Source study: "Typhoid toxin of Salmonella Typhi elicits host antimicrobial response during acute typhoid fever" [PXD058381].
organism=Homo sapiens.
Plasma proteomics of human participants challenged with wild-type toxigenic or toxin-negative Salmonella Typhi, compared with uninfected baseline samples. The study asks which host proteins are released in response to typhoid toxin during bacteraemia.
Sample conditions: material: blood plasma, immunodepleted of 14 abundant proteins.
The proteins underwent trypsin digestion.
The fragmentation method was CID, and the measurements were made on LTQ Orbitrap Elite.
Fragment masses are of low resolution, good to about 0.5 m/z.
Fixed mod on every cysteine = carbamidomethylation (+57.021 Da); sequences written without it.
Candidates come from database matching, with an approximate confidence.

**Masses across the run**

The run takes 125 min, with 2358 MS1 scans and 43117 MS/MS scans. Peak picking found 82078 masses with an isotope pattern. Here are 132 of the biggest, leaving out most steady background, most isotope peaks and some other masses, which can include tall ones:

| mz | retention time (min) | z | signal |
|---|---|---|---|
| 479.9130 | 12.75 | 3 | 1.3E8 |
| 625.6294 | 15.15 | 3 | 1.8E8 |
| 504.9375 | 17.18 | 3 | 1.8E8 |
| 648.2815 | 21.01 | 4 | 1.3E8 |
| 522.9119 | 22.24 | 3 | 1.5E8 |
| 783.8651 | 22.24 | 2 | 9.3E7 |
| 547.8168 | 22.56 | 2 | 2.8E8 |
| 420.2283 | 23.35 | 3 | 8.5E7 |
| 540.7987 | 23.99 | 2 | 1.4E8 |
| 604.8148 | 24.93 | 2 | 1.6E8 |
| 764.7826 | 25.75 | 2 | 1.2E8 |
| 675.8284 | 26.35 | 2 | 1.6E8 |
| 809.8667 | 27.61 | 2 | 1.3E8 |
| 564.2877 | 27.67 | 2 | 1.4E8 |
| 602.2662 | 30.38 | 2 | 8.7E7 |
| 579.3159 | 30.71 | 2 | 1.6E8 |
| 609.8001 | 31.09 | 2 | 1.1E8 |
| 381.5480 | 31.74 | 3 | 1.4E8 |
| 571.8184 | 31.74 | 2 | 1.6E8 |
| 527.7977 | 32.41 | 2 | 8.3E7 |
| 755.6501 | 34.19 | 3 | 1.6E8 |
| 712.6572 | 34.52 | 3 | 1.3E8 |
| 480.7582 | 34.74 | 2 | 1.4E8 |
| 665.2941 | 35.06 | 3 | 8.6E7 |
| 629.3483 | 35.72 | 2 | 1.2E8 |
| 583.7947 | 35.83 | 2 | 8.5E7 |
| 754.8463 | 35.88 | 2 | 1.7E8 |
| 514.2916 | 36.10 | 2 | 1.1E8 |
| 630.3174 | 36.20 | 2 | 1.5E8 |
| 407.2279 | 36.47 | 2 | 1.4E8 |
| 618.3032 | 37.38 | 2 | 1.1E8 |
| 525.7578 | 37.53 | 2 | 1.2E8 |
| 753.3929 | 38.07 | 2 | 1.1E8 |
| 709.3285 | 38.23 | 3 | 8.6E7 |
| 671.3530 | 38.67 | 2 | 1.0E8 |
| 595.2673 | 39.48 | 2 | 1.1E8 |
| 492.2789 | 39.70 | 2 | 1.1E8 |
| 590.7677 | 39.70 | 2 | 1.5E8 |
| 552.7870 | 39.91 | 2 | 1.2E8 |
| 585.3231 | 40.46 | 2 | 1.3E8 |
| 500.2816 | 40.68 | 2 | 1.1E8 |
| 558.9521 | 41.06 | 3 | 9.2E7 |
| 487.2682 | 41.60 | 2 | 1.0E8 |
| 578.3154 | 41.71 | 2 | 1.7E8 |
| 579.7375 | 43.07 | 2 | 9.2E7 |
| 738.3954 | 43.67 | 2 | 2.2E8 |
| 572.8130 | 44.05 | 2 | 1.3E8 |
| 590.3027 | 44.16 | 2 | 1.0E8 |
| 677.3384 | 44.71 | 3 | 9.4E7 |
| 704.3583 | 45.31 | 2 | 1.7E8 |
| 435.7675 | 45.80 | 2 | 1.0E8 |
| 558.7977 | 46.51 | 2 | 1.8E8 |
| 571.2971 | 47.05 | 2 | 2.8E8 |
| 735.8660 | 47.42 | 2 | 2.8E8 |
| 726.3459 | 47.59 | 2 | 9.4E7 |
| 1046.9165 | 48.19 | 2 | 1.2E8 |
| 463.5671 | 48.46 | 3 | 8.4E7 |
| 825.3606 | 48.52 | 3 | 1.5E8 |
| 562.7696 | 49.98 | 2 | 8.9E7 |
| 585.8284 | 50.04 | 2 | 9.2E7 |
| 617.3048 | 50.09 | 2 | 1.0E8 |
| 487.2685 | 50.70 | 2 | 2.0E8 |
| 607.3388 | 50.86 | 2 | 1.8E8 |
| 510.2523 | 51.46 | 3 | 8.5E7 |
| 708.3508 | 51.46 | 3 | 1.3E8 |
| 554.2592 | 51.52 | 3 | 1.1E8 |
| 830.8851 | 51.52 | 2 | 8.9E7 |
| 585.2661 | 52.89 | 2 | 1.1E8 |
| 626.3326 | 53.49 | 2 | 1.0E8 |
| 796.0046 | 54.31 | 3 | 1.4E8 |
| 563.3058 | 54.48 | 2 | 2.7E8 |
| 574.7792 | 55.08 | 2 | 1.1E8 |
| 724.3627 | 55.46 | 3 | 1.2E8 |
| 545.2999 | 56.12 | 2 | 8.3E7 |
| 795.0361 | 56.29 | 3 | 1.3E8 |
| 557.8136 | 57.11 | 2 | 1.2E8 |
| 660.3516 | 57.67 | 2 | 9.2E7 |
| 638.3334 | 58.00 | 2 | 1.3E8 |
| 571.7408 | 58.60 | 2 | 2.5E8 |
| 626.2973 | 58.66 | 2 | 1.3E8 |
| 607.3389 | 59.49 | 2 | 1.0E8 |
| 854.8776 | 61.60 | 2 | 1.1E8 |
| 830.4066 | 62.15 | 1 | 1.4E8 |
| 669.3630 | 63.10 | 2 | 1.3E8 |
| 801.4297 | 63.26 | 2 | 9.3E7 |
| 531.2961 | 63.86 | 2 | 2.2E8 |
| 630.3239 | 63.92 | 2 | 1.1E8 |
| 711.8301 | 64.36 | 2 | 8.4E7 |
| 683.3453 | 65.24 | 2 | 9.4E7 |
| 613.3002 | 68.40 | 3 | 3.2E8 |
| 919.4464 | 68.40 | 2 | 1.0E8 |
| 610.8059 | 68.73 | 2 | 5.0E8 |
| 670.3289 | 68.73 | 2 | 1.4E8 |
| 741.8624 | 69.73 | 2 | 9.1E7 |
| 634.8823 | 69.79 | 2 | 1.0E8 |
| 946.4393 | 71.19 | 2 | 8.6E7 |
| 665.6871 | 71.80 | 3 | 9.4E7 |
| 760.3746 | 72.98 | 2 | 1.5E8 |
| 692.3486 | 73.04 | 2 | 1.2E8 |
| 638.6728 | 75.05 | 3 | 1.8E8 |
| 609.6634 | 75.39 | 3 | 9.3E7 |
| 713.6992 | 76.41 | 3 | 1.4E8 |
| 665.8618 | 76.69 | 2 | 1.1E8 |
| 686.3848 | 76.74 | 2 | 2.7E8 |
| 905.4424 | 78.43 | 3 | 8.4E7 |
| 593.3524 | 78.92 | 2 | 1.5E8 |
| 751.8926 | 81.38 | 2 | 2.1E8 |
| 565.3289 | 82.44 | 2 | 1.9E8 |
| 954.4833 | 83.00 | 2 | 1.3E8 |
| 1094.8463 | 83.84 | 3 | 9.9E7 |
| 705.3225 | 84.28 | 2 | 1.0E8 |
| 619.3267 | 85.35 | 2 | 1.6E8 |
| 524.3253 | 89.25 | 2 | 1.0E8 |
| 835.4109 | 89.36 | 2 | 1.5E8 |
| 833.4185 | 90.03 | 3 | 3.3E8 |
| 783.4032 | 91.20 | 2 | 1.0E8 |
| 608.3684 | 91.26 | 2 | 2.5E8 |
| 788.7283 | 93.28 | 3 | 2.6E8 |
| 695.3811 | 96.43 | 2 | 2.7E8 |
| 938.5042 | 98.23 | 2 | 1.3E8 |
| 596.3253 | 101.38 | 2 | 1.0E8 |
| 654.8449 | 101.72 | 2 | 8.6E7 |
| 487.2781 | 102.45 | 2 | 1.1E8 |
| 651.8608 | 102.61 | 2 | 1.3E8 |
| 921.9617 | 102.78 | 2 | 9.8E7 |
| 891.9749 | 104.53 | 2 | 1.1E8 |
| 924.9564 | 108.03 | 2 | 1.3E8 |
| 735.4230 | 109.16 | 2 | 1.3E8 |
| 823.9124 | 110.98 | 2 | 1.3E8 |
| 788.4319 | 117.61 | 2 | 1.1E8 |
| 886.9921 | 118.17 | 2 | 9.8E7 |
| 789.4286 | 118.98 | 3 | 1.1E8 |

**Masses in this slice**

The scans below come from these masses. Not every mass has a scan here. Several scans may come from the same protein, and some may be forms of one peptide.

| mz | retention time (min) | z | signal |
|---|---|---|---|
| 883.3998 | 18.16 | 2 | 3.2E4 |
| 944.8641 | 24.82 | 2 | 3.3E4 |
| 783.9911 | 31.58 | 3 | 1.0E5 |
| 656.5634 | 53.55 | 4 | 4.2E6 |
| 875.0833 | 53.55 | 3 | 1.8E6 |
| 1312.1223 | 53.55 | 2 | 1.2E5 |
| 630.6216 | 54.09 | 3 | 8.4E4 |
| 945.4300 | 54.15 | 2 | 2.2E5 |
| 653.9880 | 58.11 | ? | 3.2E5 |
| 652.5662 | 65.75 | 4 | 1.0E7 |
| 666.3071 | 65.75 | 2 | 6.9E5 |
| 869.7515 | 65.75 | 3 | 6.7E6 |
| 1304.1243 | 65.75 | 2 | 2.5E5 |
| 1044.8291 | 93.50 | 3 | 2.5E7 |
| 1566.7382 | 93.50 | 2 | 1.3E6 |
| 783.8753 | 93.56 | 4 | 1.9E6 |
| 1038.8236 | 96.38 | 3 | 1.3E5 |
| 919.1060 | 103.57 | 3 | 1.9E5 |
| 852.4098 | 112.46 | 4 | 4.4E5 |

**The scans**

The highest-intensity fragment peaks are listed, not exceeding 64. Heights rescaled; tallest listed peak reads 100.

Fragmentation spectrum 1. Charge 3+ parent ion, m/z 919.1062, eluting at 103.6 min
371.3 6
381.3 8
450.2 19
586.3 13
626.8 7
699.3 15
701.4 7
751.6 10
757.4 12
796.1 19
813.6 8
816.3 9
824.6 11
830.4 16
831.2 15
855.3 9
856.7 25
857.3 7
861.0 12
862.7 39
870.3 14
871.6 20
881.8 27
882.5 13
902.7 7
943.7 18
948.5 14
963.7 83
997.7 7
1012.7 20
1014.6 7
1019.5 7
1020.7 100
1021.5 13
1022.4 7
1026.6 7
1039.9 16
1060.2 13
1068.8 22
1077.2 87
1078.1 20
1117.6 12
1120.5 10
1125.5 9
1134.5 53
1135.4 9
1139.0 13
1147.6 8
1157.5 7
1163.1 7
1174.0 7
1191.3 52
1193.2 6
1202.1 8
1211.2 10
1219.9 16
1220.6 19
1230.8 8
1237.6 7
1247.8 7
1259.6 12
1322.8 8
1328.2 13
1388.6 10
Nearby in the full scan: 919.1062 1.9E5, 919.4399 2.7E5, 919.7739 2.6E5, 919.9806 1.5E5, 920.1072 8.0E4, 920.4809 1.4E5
Proposed peptides: {"LGFGNNLNYNFLENMALENHGFAR": "99%"}
From: Inter-alpha-trypsin inhibitor heavy chain H3 (ITIH3, Q06033)
Annotation:
  450.2 y4
  586.3 b6-17
  699.3 b7-17
  701.4 y6
  751.6 y13^2
  830.4 y7 or b8
  862.7 y22^3 or b15-18^2
  871.6 b15^2
  881.8 y15^2 or y23^3
  963.7 y16^2 or b17^2
  1014.6 y9
  1020.7 y17^2
  1077.2 y18^2
  1134.5 y19^2
  1191.3 y20^2
  1219.9 y21^2
  1237.6 b11-17
  1259.6 y11
  1388.6 y12

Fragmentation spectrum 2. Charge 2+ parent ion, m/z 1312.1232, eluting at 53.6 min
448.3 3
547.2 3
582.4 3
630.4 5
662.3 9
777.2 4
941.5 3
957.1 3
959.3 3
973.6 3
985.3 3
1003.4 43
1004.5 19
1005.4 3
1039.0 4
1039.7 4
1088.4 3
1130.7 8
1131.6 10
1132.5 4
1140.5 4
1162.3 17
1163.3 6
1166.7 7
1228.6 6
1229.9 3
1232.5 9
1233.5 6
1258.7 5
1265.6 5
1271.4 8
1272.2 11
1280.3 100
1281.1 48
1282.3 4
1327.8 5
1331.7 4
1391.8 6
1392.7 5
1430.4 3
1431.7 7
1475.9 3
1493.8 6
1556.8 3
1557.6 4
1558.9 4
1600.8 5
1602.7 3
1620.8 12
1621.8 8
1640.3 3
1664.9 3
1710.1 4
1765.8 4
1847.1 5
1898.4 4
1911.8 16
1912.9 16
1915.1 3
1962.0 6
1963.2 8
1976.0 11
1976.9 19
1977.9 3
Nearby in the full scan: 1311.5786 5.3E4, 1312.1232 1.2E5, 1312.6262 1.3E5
Proposed peptides: {"YHFVTPLTSM[+15.9949]VVTKPEDNEDER": "99%"}
From: Inter-alpha-trypsin inhibitor heavy chain H3 (ITIH3, Q06033)
Annotation:
  448.3 b3
  547.2 b4
  630.4 b5-18
  662.3 y5
  941.5 b8-18
  1003.4 y8
  1004.5 y8 13C
  1131.6 y9
  1132.5 y9 13C
  1162.3 y20^2
  1232.5 y10
  1233.5 y10 13C
  1331.7 y11
  1391.8 b12
  1392.7 b12 13C
  1620.8 b14
  1621.8 b14 13C
  1664.9 y14
  1765.8 y15
  1847.1 b16
  1962.0 b17
  1963.2 b17 13C
  1976.0 y17

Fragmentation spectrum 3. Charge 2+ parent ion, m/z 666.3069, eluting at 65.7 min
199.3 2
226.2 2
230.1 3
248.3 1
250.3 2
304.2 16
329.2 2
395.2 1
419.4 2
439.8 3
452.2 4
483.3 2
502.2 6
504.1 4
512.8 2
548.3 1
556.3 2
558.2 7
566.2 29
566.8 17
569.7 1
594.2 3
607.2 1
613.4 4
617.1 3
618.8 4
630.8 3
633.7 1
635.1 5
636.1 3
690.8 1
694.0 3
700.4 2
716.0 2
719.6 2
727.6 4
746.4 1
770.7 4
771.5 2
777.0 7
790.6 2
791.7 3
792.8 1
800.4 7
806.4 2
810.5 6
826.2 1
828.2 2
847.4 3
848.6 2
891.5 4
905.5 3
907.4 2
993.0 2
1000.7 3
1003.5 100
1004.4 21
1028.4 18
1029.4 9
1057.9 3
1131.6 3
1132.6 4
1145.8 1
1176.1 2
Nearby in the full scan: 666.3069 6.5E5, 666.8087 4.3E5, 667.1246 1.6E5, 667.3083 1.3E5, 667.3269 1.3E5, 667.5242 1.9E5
Compared with scan 2, the neutral mass is about 1291.63 Da lighter. The peaks in common include scan 2's y8 and y9. Shifted by that mass: scan 2's b14 to 329.2 (b3 here).
Proposed peptides: {"VTKPEDNEDER": "99%"}
From: Inter-alpha-trypsin inhibitor heavy chain H3 (ITIH3, Q06033)
Annotation:
  304.2 y2
  329.2 b3
  502.2 y8^2
  566.2 y9^2
  1003.5 y8
  1004.4 y8 13C
  1028.4 b9
  1029.4 b9 13C
  1131.6 y9

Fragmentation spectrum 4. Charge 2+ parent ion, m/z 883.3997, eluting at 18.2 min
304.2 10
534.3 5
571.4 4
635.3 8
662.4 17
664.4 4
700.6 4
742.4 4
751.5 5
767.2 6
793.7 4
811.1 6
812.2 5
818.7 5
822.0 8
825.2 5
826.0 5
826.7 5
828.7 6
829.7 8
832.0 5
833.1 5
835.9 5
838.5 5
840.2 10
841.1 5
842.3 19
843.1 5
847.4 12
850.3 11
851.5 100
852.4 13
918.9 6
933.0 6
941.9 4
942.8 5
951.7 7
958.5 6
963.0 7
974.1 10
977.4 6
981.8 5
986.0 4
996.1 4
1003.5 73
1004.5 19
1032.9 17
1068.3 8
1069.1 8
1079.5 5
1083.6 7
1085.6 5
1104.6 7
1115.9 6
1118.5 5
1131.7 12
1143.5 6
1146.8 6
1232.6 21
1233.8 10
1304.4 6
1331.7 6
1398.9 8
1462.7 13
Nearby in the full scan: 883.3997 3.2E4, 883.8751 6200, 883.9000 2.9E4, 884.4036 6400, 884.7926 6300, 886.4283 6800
Against scan 2, this peptide measures about 857.45 Da lighter. Shared peaks include scan 2's y5, y8, y9, y10 and y11. Moved by the same mass: scan 2's b12 to 534.3 (b5 here), b17 to 1104.6 (b10 here).
Proposed peptides: {"TSM[+15.9949]VVTKPEDNEDER": "99%"}
From: Inter-alpha-trypsin inhibitor heavy chain H3 (ITIH3, Q06033)
Annotation:
  304.2 y2
  534.3 b5
  635.3 b6
  662.4 y5
  1003.5 y8
  1004.5 y8 13C
  1104.6 b10
  1131.7 y9
  1232.6 y10
  1233.8 y10 13C
  1331.7 y11
  1462.7 b13

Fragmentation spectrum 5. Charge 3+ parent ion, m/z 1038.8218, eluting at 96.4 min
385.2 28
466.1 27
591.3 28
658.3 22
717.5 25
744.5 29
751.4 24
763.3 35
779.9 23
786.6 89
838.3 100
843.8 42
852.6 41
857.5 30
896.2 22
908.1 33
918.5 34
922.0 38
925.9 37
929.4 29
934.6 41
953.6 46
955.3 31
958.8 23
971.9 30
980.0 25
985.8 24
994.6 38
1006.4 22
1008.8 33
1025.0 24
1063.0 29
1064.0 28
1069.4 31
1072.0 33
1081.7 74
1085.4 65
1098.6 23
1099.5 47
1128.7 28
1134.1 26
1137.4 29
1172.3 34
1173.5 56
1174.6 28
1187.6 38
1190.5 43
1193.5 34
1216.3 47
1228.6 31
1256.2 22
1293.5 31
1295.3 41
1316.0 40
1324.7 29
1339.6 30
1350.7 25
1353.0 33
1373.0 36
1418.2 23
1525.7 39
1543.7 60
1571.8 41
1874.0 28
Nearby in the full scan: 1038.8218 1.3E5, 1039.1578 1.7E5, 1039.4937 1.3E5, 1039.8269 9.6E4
Proposed peptides: unknown

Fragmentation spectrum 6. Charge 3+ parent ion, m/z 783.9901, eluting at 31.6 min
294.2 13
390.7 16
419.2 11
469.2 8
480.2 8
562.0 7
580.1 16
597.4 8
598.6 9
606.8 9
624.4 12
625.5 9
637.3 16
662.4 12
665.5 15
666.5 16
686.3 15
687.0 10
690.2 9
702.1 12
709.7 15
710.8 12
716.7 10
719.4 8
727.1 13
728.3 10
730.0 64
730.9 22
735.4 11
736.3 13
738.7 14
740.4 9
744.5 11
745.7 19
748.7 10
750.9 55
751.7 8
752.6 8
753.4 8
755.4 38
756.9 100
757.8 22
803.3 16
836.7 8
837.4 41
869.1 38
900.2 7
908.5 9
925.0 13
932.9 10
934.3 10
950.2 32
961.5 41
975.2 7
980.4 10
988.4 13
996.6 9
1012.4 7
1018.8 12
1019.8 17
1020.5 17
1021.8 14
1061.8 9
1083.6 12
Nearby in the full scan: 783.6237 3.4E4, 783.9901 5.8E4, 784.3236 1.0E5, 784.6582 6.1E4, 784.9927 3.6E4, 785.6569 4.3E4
Proposed peptides: {"QGENGQMM[+15.9949]SCTCLGN[+0.9840]GKGEFK": "90%"}
From: Fibronectin (FN1, P02751)
Annotation:
  294.2 y2
  469.2 b5-17
  480.2 y4
  597.4 b6-17 or y11-18^2
  665.5 y6
  686.3 y12^2
  730.0 y13^2
  803.3 y14^2
  837.4 y8
  869.1 y15^2
  932.9 y16^2
  950.2 y9
  961.5 y17^2
  1018.8 y18^2

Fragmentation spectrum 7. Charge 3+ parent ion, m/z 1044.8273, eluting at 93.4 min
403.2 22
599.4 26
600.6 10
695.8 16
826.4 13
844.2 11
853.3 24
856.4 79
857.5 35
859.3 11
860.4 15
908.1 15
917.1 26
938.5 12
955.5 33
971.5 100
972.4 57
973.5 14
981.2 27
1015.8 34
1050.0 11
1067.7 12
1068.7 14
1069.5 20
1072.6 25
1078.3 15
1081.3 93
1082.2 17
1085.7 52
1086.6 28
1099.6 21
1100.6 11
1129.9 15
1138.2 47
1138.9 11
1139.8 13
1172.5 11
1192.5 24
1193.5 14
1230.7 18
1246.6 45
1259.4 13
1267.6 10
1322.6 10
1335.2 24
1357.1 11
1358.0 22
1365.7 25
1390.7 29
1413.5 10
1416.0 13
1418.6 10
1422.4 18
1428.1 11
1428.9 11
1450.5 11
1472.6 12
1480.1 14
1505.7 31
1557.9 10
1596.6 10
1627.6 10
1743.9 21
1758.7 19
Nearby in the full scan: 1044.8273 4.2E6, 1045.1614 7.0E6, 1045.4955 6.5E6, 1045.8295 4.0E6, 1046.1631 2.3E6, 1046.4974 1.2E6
Proposed peptides: {"LQETSNWLLSQQQADGSFQDPCPVLDR": "99%"}
From: Complement C4-A (C4A, P0C0L4)
Annotation:
  403.2 y3
  599.4 y5
  695.8 y12^2
  853.3 y15^2
  856.4 y7
  857.5 y7 13C
  859.3 b7
  908.1 y16-18^2
  917.1 y16^2
  955.5 b8-17
  971.5 y8
  972.4 y8 13C
  981.2 y17^2
  1067.7 b9-18
  1068.7 b9-17
  1081.3 y19^2
  1085.7 b9
  1086.6 b9 13C
  1099.6 y9
  1100.6 y9 13C
  1172.5 b10
  1230.7 y21^2
  1246.6 y10
  1267.6 b22^2
  1365.7 b24^2
  1390.7 y12
  1422.4 b25^2
  1505.7 y13

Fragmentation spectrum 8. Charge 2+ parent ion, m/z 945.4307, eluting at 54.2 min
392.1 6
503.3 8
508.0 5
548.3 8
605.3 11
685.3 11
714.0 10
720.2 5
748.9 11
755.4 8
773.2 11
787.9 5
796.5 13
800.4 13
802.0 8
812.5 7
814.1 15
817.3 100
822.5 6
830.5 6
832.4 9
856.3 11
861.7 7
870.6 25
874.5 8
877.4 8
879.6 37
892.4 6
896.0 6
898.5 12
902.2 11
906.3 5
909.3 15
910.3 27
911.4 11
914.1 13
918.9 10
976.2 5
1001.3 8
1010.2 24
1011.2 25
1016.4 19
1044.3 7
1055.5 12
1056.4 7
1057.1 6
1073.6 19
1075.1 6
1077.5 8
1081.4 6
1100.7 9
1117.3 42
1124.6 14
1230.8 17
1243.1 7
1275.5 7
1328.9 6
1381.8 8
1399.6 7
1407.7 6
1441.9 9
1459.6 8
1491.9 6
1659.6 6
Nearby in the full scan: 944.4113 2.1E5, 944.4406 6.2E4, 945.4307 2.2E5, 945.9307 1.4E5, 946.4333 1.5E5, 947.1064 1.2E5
Proposed peptides: {"NWETEITAQPDGGKTEN": "99%"}
From: Tetranectin (CLEC3B, P05452)
Annotation:
  503.3 a4
  548.3 y5
  605.3 y6
  720.2 y7
  755.4 b6-18
  773.2 b6
  800.4 y8-17
  817.3 y8
  856.3 b7-18
  874.5 b7
  879.6 b16^2 or y16-18^2
  1016.4 y10
  1055.5 b9-18
  1073.6 b9
  1117.3 y11
  1230.8 y12
  1381.8 b13-18
  1399.6 b13

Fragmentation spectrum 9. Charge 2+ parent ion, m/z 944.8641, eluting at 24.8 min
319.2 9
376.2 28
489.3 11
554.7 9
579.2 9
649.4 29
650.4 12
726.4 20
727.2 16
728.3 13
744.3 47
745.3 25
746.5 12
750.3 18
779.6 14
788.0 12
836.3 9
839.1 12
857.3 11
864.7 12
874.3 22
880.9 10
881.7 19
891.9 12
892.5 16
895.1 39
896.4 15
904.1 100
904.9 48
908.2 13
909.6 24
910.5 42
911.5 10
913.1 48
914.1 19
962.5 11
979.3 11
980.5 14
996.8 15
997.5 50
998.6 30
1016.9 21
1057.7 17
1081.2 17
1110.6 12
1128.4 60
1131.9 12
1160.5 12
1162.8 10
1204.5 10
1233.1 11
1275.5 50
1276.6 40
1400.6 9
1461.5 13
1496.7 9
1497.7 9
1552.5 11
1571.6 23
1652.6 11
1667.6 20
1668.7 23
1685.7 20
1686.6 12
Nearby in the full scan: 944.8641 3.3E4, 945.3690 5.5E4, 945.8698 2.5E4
Against scan 6, this peptide measures about 461.23 Da lighter. Shifted by that mass, divided by the ion's charge: scan 6's y8 to 376.2 (y4 here), y9 to 489.3 (y5 here), y18^2 to 788.0 (y14^2 here).
Proposed peptides: {"QGENGQM[+15.9949]MSCTCLGN[+0.9840]GK": "80%", "QGENGQMM[+15.9949]SCTCLGN[+0.9840]GK": "20%"}
Same sequence; the site is what is uncertain.
From: Fibronectin (FN1, P02751)
Annotation for the first candidate:
  319.2 y3
  376.2 y4
  489.3 y5
  649.4 y6
  650.4 y6 13C
  744.3 b7-17
  745.3 b7-17 13C
  750.3 y7
  788.0 y14^2
  874.3 b8-18
  880.9 y16^2
  892.5 b8 or y8-18
  910.5 y8
  911.5 y8 13C
  979.3 b9
  997.5 y9
  998.6 y9 13C
  1128.4 y10
  1275.5 y11
  1276.6 y11 13C
  1400.6 b12
  1667.6 b15-18
  1685.7 b15 or y15-18

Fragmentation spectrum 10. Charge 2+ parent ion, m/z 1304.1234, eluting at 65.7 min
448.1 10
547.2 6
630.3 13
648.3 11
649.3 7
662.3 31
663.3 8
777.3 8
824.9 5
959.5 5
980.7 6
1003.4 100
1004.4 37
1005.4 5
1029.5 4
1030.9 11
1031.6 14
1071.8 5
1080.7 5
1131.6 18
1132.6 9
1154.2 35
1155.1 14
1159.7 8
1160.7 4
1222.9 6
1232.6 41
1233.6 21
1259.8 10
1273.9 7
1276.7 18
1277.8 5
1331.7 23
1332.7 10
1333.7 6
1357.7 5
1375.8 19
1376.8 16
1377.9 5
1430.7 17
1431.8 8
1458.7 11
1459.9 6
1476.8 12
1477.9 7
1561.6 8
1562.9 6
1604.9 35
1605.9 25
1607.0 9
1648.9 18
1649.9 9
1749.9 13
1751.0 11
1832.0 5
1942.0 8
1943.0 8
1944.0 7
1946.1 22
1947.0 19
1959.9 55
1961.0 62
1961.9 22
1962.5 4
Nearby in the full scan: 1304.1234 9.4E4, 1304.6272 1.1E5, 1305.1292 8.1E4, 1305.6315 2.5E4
Against scan 2, this peptide measures about 16.00 Da lighter. Shared peaks include scan 2's b3, b4, y5, y8, y9, y10 and y11. Moved by the same mass: scan 2's b12 to 1375.8, b14 to 1604.9, b17 to 1946.1, y14 to 1648.9, y15 to 1749.9.
Proposed peptides: {"YHFVTPLTSMVVTKPEDNEDER": "99%"}
From: Inter-alpha-trypsin inhibitor heavy chain H3 (ITIH3, Q06033)
Annotation:
  448.1 b3
  547.2 b4
  630.3 b5-18
  648.3 b5
  662.3 y5
  663.3 y5 13C
  777.3 y6
  824.9 y14^2
  959.5 b8
  980.7 y17^2
  1003.4 y8
  1004.4 y8 13C
  1030.9 b18^2 or y18^2
  1080.7 y19^2
  1131.6 y9
  1132.6 y9 13C
  1154.2 y20^2
  1159.7 b10-18
  1160.7 b10-18 13C
  1222.9 y21^2
  1232.6 y10
  1233.6 y10 13C
  1276.7 b11
  1277.8 b11 13C
  1331.7 y11
  1332.7 y11 13C
  1357.7 b12-18
  1375.8 b12
  1376.8 b12 13C
  1430.7 y12
  1431.8 y12 13C
  1458.7 b13-18
  1459.9 b13-18 13C
  1476.8 b13
  1477.9 b13 13C
  1561.6 y13
  1604.9 b14
  1605.9 b14 13C
  1648.9 y14
  1649.9 y14 13C
  1749.9 y15
  1751.0 y15 13C
  1942.0 y17-18
  1946.1 b17
  1947.0 b17 13C
  1959.9 y17
  1961.0 y17 13C

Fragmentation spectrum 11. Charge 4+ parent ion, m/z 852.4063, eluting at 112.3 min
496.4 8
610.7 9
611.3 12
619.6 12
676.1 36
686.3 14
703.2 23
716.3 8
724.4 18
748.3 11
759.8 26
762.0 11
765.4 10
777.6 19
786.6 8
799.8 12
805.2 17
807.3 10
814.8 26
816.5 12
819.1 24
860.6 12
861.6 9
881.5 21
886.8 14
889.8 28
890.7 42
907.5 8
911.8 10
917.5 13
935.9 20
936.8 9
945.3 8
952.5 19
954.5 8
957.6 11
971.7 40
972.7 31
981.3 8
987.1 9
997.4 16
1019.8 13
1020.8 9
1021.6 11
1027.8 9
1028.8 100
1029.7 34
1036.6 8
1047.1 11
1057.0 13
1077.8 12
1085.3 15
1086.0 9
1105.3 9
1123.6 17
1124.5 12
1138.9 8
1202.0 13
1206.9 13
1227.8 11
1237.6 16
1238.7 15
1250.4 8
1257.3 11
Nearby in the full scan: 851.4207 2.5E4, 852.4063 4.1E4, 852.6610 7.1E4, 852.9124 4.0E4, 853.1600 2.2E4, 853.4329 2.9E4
Proposed peptides: {"FPLYNLGFGNNLNYNFLEN[+0.9840]M[+15.9949]ALENHGFAR": "25%", "FPLYNLGFGNNLNYNFLENM[+15.9949]ALEN[+0.9840]HGFAR": "20%", "FPLYNLGFGN[+0.9840]NLNYNFLENM[+15.9949]ALENHGFAR": "15%", "FPLYNLGFGNNLN[+0.9840]YNFLENM[+15.9949]ALENHGFAR": "15%", "anything else": "25%"}
Same sequence; the site is what is uncertain.
From: Inter-alpha-trypsin inhibitor heavy chain H3 (ITIH3, Q06033), if the peptide is right
Annotation for the first candidate:
  676.1 b12^2
  748.3 b6
  890.7 y15^2
  945.3 b16^2
  952.5 b8
  971.7 y16^2
  1028.8 y17^2
  1123.6 b10 or b19^2
  1237.6 b11
  1238.7 b11 13C

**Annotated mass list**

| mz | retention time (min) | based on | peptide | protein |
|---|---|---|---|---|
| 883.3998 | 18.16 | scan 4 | TSM[+15.9949]VVTKPEDNEDER | ITIH3 |
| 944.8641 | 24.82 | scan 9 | QGENGQM[+15.9949]MSCTCLGN[+0.9840]GK (site uncertain) | FN1 |
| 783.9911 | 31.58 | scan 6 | QGENGQMM[+15.9949]SCTCLGN[+0.9840]GKGEFK | FN1 |
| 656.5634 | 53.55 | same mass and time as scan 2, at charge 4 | YHFVTPLTSM[+15.9949]VVTKPEDNEDER | ITIH3 |
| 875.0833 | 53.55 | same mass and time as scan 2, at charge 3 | YHFVTPLTSM[+15.9949]VVTKPEDNEDER | ITIH3 |
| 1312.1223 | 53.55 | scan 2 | YHFVTPLTSM[+15.9949]VVTKPEDNEDER | ITIH3 |
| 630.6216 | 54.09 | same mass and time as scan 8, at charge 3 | NWETEITAQPDGGKTEN | CLEC3B |
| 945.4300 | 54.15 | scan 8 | NWETEITAQPDGGKTEN | CLEC3B |
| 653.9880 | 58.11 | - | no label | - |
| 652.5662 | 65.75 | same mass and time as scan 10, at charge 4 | YHFVTPLTSMVVTKPEDNEDER | ITIH3 |
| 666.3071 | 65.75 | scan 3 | VTKPEDNEDER | ITIH3 |
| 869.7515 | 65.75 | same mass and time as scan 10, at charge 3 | YHFVTPLTSMVVTKPEDNEDER | ITIH3 |
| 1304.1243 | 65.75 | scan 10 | YHFVTPLTSMVVTKPEDNEDER | ITIH3 |
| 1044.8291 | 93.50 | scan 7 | LQETSNWLLSQQQADGSFQDPCPVLDR | C4A |
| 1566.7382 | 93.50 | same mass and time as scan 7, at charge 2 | LQETSNWLLSQQQADGSFQDPCPVLDR | C4A |
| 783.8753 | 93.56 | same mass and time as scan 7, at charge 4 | LQETSNWLLSQQQADGSFQDPCPVLDR | C4A |
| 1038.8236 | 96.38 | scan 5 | no label | - |
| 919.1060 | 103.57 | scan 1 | LGFGNNLNYNFLENMALENHGFAR | ITIH3 |
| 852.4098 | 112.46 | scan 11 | FPLYNLGFGNNLNYNFLEN[+0.9840]M[+15.9949]ALENHGFAR (only a guess) | ITIH3, if the peptide is right |

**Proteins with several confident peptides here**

- Scans 1, 2, 3, 4 and 10: 4 peptides of Inter-alpha-trypsin inhibitor heavy chain H3 (ITIH3, Q06033). These scans cover residues 425-448 and 592-613 of its 890 residues. Scan 11 may belong here too.
- Scans 6 and 9: 2 peptides of Fibronectin (FN1, P02751). These scans cover residues 2358-2378 of its 2477 residues.